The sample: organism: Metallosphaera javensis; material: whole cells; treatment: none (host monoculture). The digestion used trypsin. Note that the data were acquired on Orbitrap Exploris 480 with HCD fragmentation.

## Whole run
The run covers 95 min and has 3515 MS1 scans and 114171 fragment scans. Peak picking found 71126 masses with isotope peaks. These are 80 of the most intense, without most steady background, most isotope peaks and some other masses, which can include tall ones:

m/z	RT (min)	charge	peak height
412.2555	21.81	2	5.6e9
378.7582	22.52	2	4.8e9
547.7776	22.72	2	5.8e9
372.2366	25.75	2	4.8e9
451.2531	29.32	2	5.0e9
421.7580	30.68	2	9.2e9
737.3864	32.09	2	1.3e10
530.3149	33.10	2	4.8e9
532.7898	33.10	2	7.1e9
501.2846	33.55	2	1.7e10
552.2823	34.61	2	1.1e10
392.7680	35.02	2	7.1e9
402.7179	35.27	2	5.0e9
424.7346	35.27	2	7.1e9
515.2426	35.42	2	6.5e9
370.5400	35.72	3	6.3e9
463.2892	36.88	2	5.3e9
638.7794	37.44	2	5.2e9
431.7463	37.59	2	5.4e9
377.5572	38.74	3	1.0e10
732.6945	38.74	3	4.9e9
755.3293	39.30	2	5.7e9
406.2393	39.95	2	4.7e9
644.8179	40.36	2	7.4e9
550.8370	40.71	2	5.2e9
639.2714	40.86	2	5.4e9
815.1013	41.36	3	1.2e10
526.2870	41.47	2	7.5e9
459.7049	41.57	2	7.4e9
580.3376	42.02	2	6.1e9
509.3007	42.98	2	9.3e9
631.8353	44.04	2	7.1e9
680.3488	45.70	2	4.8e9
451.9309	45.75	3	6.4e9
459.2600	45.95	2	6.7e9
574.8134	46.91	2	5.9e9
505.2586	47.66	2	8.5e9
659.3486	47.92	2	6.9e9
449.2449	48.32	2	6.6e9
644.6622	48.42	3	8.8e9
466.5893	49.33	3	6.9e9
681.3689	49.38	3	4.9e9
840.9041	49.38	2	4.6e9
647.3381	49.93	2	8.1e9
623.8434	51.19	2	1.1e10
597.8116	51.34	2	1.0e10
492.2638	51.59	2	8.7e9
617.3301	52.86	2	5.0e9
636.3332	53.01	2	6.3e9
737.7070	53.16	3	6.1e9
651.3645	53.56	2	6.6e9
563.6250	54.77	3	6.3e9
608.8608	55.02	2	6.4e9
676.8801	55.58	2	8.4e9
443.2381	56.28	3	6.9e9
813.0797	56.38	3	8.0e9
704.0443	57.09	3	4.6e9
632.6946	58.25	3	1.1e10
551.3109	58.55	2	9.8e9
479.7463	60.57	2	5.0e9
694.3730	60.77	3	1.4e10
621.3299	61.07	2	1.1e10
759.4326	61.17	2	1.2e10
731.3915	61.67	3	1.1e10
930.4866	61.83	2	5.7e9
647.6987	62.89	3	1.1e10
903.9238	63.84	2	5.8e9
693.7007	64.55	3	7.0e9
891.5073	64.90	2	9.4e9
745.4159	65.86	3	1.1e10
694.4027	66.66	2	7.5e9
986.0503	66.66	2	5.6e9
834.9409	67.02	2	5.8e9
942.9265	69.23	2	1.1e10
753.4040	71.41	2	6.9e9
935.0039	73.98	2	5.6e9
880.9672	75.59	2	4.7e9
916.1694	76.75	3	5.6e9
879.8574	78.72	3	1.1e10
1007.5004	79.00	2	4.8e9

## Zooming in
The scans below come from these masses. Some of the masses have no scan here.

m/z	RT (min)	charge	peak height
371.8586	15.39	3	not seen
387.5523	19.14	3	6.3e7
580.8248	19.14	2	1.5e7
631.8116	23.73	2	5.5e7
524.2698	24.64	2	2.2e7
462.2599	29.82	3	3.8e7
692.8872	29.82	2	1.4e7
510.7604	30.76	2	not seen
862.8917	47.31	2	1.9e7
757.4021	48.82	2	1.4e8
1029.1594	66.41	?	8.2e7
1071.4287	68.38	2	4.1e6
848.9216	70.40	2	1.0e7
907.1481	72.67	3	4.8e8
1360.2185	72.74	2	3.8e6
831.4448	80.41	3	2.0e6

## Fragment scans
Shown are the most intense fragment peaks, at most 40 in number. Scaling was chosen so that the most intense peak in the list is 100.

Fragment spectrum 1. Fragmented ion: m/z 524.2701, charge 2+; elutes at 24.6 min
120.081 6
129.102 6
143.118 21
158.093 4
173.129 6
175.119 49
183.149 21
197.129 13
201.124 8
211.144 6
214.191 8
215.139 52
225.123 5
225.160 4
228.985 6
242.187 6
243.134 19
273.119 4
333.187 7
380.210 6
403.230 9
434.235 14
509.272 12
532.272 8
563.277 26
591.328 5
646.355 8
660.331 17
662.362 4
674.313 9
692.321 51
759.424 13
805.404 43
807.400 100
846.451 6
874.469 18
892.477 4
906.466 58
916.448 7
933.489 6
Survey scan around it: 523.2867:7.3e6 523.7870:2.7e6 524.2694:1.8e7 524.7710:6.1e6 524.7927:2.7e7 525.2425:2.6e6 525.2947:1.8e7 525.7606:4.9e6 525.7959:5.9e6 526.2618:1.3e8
Explained peaks: 175.119 = y1 | 333.187 = y3 | 434.235 = y4 | 563.277 = y5 | 692.321 = y6 | 805.404 = y7 | 243.134 = b2 | 158.093 = y1-17 | 674.313 = y6-18 | 225.123 = b2-18 | 215.139 = a2
Peptide: EIIEETGTR [99%]

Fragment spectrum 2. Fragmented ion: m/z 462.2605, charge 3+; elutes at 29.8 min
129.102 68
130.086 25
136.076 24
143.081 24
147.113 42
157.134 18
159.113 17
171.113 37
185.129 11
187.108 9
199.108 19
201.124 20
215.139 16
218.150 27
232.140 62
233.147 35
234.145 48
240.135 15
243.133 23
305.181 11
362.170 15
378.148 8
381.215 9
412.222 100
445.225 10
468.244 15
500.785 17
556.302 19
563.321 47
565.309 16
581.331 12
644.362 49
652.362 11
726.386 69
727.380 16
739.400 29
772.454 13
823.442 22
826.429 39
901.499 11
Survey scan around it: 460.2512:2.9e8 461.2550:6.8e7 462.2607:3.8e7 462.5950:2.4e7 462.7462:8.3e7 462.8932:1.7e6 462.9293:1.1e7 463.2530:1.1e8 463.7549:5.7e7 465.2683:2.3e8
Explained peaks: 147.113 = y1 | 218.150 = y2 | 305.181 = y3 | 644.362 = y6 | 772.454 = y7 | 901.499 = y8 | 500.785 = y9^2+ | 565.309 = y10^2+ | 143.081 = b2 | 129.102 = y1-18 | 130.086 = y1-17 | 201.124 = y2-17 | 556.302 = y10-18^2+
Peptide: AALEVEKPEISAK [99%]

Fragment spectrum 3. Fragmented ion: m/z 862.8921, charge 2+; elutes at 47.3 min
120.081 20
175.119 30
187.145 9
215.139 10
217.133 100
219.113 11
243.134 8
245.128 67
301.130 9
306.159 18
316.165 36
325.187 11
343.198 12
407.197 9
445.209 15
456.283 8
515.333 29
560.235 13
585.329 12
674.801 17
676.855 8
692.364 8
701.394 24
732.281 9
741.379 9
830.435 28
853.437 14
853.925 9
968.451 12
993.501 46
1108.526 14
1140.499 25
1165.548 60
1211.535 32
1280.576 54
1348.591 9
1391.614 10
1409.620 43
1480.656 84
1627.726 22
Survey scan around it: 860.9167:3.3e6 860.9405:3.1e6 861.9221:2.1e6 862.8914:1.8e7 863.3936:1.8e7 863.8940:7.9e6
Explained peaks: 175.119 = y1 | 515.333 = y4 | 701.394 = y6 | 830.435 = y7 | 993.501 = y8 | 1108.526 = y9 | 1165.548 = y10 | 1280.576 = y11 | 1409.620 = y12 | 1480.656 = y13 | 1627.726 = y14 | 245.128 = b2 | 316.165 = b3 | 445.209 = b4 | 560.235 = b5 | 732.281 = b7 | 1391.614 = y12-18 | 217.133 = a2 | 219.113 = int FA | 120.081 = immonium F
Peptide: PFAEDGDYEADQVIR [99%]

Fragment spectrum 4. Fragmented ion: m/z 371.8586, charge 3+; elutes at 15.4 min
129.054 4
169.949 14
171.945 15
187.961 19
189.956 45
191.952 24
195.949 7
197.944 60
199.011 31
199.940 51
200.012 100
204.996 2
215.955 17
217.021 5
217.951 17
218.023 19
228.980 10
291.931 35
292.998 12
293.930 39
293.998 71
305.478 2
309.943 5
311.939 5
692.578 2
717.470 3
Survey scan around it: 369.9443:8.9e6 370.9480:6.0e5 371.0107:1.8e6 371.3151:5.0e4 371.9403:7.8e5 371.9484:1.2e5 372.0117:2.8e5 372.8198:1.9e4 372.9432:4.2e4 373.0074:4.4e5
Explained peaks: no assignments
Peptide: unassigned

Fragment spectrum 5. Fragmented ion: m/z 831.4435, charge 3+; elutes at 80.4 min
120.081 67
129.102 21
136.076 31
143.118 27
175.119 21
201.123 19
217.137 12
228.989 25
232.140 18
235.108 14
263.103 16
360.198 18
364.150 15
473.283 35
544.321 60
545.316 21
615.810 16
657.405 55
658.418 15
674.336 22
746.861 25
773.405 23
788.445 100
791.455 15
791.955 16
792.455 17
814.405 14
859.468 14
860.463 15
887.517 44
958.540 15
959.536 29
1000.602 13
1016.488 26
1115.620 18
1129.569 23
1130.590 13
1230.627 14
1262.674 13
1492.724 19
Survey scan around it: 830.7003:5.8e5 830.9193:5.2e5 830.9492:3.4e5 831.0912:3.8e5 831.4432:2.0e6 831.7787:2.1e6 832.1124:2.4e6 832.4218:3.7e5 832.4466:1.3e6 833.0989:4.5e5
Explained peaks: 175.119 = y1 | 232.140 = y2 | 360.198 = y3 | 473.283 = y4 | 544.321 = y5 | 657.405 = y6 | 788.445 = y7 | 887.517 = y8 | 1000.602 = y9 | 1115.620 = y10 | 1262.674 = y11 | 1016.488 = b9 | 1129.569 = b10 | 1230.627 = b11 | 615.810 = b11^2+ | 1492.724 = b13 | 746.861 = b13^2+ | 120.081 = b2-18^2+ | 201.123 = int SL | 235.108 = int FD-28 | 263.103 = int FD | 364.150 = int TFD
Peptide: K[+14.0157]NSSLEVEDLTFDLVMIALQGR [40%]; else KNSSLEVED[+14.0157]LTFDLVMIALQGR [20%]; else KNSSLE[+14.0157]VEDLTFDLVMIALQGR [10%]; else KNSSLEVE[+14.0157]DLTFDLVMIALQGR [10%]

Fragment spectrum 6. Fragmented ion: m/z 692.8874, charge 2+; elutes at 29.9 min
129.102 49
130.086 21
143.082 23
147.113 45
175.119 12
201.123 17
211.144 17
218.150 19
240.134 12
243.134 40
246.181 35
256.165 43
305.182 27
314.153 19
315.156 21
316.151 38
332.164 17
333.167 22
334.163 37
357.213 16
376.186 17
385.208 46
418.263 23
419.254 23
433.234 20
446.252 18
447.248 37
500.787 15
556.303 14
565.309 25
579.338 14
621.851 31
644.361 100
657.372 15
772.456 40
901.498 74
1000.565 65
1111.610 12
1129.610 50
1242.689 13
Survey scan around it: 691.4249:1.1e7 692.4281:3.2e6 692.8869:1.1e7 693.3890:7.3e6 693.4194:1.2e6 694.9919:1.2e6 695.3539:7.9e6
Same neutral mass as scan 2, in a different charge state and at about the same time. Recurring here: that scan's y1, y2, y3, y6, y7, y8, y9^2+ and y10^2+.
Explained peaks: 147.113 = y1 | 218.150 = y2 | 305.182 = y3 | 418.263 = y4 | 644.361 = y6 | 772.456 = y7 | 901.498 = y8 | 1000.565 = y9 | 500.787 = y9^2+ | 1129.610 = y10 | 565.309 = y10^2+ | 1242.689 = y11 | 621.851 = y11^2+ | 657.372 = y12^2+ | 143.082 = b2 | 256.165 = b3 | 385.208 = b4 | 129.102 = y1-18 | 130.086 = y1-17 | 201.123 = y2-17 | 556.303 = y10-18^2+ | 357.213 = a4 | 243.134 = int LE
Peptide: AALEVEKPEISAK [99%]

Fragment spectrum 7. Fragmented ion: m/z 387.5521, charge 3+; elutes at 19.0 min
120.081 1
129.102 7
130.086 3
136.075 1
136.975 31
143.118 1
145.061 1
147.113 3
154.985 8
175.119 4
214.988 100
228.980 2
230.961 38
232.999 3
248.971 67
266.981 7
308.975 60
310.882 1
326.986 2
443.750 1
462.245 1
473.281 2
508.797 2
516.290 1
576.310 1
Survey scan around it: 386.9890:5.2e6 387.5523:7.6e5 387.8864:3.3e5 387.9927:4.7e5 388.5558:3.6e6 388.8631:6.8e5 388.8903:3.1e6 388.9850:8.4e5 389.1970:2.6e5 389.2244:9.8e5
Explained peaks: 147.113 = y1 | 576.310 = y4 | 473.281 = y8^2+ | 508.797 = y9^2+ | 145.061 = b2 | 129.102 = y1-18 | 130.086 = y1-17
Peptide: GSAGALKDKWK [90%]

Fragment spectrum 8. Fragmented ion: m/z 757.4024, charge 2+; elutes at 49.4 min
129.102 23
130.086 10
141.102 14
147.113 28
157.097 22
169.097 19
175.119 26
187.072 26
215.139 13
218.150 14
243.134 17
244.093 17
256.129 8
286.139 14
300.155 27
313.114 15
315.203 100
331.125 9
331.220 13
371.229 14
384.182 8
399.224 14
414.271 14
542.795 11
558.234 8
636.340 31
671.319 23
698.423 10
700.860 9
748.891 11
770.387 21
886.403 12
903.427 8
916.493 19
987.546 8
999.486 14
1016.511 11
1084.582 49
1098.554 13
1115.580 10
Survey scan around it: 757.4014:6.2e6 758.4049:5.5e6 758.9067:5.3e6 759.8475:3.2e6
Explained peaks: 175.119 = y1 | 331.220 = y2 | 903.427 = y7 | 1016.511 = y8 | 1115.580 = y9 | 636.340 = y11^2+ | 700.860 = y12^2+ | 243.134 = b2 | 300.155 = b3 | 399.224 = b4 | 886.403 = y7-17 | 999.486 = y8-17 | 1098.554 = y9-17 | 215.139 = a2 | 371.229 = a4 | 748.891 = p-17^2+ | 286.139 = int EGV
Peptide: IEGVVLNAEEERR [99%]

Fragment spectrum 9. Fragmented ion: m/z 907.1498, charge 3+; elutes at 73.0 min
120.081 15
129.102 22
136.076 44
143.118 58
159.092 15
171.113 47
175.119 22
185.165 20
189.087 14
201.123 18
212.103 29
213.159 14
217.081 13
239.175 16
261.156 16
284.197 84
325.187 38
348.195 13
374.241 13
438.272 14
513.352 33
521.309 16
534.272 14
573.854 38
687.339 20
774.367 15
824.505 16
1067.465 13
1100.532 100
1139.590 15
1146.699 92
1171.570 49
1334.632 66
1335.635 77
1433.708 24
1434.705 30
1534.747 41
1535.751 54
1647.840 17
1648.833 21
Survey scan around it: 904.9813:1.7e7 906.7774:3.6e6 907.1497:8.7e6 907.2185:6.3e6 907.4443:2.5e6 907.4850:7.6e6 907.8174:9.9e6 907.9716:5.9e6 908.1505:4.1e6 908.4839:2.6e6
Explained peaks: 175.119 = y1 | 687.339 = y5 | 774.367 = y6 | 1100.532 = y9 | 1171.570 = y10 | 1334.632 = y11 | 1433.708 = y12 | 1534.747 = y13 | 1647.840 = y14 | 171.113 = b2 | 284.197 = b3 | 143.118 = a2 | 185.165 = int LV-28 | 201.123 = int VT | 212.103 = int PN | 213.159 = int LV | 325.187 = int PNL | 438.272 = int PNLL | 120.081 = immonium F | 136.076 = immonium Y | 1335.635 = y11 isotope | 1434.705 = y12 isotope | 1535.751 = y13 isotope | 1648.833 = y14 isotope
Peptide: GLLVTYTPNLLTVYAPTQSPHFMR [90%]

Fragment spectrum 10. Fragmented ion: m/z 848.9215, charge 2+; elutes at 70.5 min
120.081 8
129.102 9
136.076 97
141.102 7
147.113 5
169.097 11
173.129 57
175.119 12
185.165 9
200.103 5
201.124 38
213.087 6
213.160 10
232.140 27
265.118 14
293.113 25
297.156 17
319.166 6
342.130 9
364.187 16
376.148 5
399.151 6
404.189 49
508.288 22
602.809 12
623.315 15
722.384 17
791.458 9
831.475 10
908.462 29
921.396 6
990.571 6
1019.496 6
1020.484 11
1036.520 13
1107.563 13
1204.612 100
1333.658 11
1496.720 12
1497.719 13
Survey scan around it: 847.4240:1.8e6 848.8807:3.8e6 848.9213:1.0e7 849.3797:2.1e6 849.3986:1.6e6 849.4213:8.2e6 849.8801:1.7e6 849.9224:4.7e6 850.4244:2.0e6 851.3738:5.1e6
Explained peaks: 175.119 = y1 | 232.140 = y2 | 508.288 = y4 | 623.315 = y5 | 722.384 = y6 | 908.462 = y7 | 1036.520 = y8 | 1107.563 = y9 | 1204.612 = y10 | 602.809 = y10^2+ | 1333.658 = y11 | 1496.720 = y12 | 201.124 = b2 | 364.187 = b3 | 1019.496 = y8-17 | 173.129 = a2 | 141.102 = int PA-28 | 169.097 = int PA | 200.103 = int AQ | 265.118 = int YE-28 | 293.113 = int YE | 297.156 = int PAQ | 136.076 = immonium Y | 1497.719 = y12 isotope
Peptide: SIYEPAQWVDYLGR [99%]

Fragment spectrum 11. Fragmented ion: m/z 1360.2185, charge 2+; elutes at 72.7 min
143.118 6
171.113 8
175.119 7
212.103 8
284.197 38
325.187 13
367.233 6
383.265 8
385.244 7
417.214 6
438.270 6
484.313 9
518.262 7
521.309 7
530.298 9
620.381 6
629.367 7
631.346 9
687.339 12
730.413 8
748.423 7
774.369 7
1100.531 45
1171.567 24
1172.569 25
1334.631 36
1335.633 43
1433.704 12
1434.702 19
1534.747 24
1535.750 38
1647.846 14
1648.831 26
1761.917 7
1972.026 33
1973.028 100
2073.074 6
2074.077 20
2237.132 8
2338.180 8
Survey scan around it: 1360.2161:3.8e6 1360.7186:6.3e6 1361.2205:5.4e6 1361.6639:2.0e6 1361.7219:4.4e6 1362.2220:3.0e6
Same neutral mass as scan 9, at another charge and at about the same time. Shared peaks include that scan's y1, y5, y6, y9, y10, y11, y12 and y13.
Explained peaks: 175.119 = y1 | 687.339 = y5 | 774.369 = y6 | 1100.531 = y9 | 1171.567 = y10 | 1334.631 = y11 | 1433.704 = y12 | 1534.747 = y13 | 1972.026 = y17 | 2073.074 = y18 | 171.113 = b2 | 284.197 = b3 | 383.265 = b4 | 484.313 = b5 | 748.423 = b7 | 629.367 = b6-18 | 730.413 = b7-18 | 143.118 = a2 | 212.103 = int PN | 325.187 = int PNL | 438.270 = int PNLL | 1172.569 = y10 isotope | 1335.633 = y11 isotope | 1434.702 = y12 isotope | 1535.750 = y13 isotope
Peptide: GLLVTYTPNLLTVYAPTQSPHFMR [99%]

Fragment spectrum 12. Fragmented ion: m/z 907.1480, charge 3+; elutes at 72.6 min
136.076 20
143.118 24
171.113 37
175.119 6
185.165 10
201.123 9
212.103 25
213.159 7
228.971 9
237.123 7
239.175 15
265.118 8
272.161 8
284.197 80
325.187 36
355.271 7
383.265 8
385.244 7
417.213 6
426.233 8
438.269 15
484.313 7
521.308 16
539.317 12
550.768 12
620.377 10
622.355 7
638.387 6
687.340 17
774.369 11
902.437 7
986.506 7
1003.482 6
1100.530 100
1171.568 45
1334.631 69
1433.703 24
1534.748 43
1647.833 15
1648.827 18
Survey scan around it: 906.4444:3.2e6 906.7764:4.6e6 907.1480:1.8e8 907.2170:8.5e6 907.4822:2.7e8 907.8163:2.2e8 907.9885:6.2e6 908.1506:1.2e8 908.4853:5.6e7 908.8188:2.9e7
The same neutral mass as scan 11, at another charge and at about the same time. Recurring here: scan 11's y1, y5, y6, y9, y10, y11, y12 and y13.
Explained peaks: 175.119 = y1 | 687.340 = y5 | 774.369 = y6 | 902.437 = y7 | 1003.482 = y8 | 1100.530 = y9 | 550.768 = y9^2+ | 1171.568 = y10 | 1334.631 = y11 | 1433.703 = y12 | 1534.748 = y13 | 1647.833 = y14 | 986.506 = y17^2+ | 171.113 = b2 | 284.197 = b3 | 383.265 = b4 | 484.313 = b5 | 143.118 = a2 | 355.271 = a4 | 185.165 = int LV-28 | 201.123 = int VT | 212.103 = int PN | 213.159 = int LV | 237.123 = int TY-28 | 265.118 = int TY | 325.187 = int PNL | 426.233 = int TPNL | 438.269 = int PNLL | 539.317 = int PNLLT | 638.387 = int PNLLTV | 136.076 = immonium Y | 1648.827 = y14 isotope
Peptide: GLLVTYTPNLLTVYAPTQSPHFMR [99%]

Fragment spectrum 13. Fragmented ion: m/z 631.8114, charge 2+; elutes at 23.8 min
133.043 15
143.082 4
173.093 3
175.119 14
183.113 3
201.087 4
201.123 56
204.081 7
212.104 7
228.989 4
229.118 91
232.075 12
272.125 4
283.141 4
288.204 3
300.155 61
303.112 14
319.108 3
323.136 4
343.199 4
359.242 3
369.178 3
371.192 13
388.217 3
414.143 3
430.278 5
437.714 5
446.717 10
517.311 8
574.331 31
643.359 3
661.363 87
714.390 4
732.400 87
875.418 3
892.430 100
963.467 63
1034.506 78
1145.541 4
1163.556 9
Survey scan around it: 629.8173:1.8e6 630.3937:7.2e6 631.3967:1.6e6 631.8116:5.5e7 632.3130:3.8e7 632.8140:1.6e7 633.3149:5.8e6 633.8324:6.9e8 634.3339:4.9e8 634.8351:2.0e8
Explained peaks: 175.119 = y1 | 288.204 = y2 | 359.242 = y3 | 430.278 = y4 | 517.311 = y5 | 574.331 = y6 | 661.363 = y7 | 732.400 = y8 | 892.430 = y9 | 446.717 = y9^2+ | 963.467 = y10 | 1034.506 = y11 | 1163.556 = y12 | 229.118 = b2 | 300.155 = b3 | 371.192 = b4 | 714.390 = y8-18 | 437.714 = y9-18^2+ | 1145.541 = y12-18 | 201.123 = a2 | 343.199 = a4 | 143.082 = int AA | 173.093 = int EA-28 | 201.087 = int EA | 204.081 = int AC[+57.0215]-28 | 232.075 = int AC[+57.0215] | 272.125 = int EAA | 303.112 = int AAC[+57.0215] | 319.108 = int C[+57.0215]AS | 133.043 = immonium C(cam)
Peptide: VEAAC[+57.0215]ASGSAALR [99%]

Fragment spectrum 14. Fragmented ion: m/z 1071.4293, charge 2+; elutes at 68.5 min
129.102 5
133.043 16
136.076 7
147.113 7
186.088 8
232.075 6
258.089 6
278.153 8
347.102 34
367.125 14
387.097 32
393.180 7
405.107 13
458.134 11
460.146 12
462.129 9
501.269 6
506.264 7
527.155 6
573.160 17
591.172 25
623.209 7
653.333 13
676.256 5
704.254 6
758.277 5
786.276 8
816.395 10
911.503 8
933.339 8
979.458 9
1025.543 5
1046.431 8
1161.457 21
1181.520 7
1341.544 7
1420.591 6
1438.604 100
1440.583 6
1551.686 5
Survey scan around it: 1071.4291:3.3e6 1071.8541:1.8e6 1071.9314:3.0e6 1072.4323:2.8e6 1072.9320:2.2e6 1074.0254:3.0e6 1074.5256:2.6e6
Explained peaks: 147.113 = y1 | 278.153 = y2 | 393.180 = y3 | 506.264 = y4 | 653.333 = y5 | 816.395 = y6 | 979.458 = y7 | 1181.520 = y9 | 1341.544 = y10 | 1438.604 = y11 | 1551.686 = y12 | 405.107 = b3 | 591.172 = b5 | 704.254 = b6 | 129.102 = y1-18 | 1420.591 = y11-18 | 387.097 = b3-18 | 458.134 = b4-18 | 573.160 = b5-18 | 676.256 = a6 | 232.075 = int C[+57.0215]A | 258.089 = int PC[+57.0215] | 347.102 = int DC[+57.0215]A | 460.146 = int PC[+57.0215]SD | 462.129 = int DC[+57.0215]AD | 623.209 = int PC[+57.0215]SDY | 786.276 = int PC[+57.0215]SDYY | 133.043 = immonium C(cam) | 136.076 = immonium Y
Peptide: EDC[+57.0215]ADIPC[+57.0215]SDYYFLDMK [99%]

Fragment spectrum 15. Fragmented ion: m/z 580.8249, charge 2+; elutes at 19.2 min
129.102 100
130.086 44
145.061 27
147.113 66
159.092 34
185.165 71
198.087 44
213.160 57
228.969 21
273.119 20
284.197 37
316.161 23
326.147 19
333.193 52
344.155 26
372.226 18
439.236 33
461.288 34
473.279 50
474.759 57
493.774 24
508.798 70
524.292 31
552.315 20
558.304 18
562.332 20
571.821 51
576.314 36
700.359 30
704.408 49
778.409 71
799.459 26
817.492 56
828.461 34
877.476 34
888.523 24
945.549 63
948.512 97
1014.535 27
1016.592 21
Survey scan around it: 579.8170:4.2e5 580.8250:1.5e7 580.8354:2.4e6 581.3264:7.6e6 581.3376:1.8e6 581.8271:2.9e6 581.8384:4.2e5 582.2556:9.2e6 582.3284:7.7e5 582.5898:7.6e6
The same neutral mass as scan 7, in a different charge state and at about the same time. Recurring here: scan 7's b2, y1, y4, y8^2+ and y9^2+.
Explained peaks: 147.113 = y1 | 333.193 = y2 | 461.288 = y3 | 576.314 = y4 | 704.408 = y5 | 817.492 = y6 | 888.523 = y7 | 945.549 = y8 | 473.279 = y8^2+ | 1016.592 = y9 | 508.798 = y9^2+ | 552.315 = y10^2+ | 145.061 = b2 | 273.119 = b4 | 344.155 = b5 | 700.359 = b8 | 828.461 = b9 | 1014.535 = b10 | 129.102 = y1-18 | 130.086 = y1-17 | 316.161 = y2-17 | 558.304 = y4-18 | 198.087 = b3-18 | 326.147 = b5-18 | 439.236 = b6-18 | 571.821 = p-18^2+ | 372.226 = int KDK | 159.092 = immonium W
Peptide: GSAGALKDKWK [99%]

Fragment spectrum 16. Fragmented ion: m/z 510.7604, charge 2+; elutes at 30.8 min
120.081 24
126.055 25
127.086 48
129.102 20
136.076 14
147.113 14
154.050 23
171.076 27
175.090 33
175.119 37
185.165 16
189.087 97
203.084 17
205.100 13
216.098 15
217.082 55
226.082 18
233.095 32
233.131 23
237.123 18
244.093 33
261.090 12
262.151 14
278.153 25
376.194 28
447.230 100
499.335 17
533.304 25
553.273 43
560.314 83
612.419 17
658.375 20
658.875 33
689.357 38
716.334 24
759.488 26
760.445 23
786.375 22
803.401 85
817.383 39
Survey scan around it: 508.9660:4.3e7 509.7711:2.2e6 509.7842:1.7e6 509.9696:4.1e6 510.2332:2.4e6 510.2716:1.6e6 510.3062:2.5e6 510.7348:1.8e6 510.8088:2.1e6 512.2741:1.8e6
Explained peaks: 175.119 = y1 | 533.304 = y5 | 760.445 = y7 | 261.090 = b2 | 233.095 = a2
Peptide: MENISVTAR [40%]

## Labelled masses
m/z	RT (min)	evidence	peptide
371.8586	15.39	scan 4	no label
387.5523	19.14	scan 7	GSAGALKDKWK
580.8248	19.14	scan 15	GSAGALKDKWK
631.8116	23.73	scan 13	VEAAC[+57.0215]ASGSAALR
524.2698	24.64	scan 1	EIIEETGTR
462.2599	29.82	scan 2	AALEVEKPEISAK
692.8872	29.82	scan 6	AALEVEKPEISAK
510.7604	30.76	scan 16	MENISVTAR (only a guess)
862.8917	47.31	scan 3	PFAEDGDYEADQVIR
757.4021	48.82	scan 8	IEGVVLNAEEERR
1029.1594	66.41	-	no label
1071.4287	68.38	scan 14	EDC[+57.0215]ADIPC[+57.0215]SDYYFLDMK
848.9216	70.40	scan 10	SIYEPAQWVDYLGR
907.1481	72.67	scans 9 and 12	GLLVTYTPNLLTVYAPTQSPHFMR
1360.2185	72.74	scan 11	GLLVTYTPNLLTVYAPTQSPHFMR
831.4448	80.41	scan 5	K[+14.0157]NSSLEVEDLTFDLVMIALQGR (site uncertain)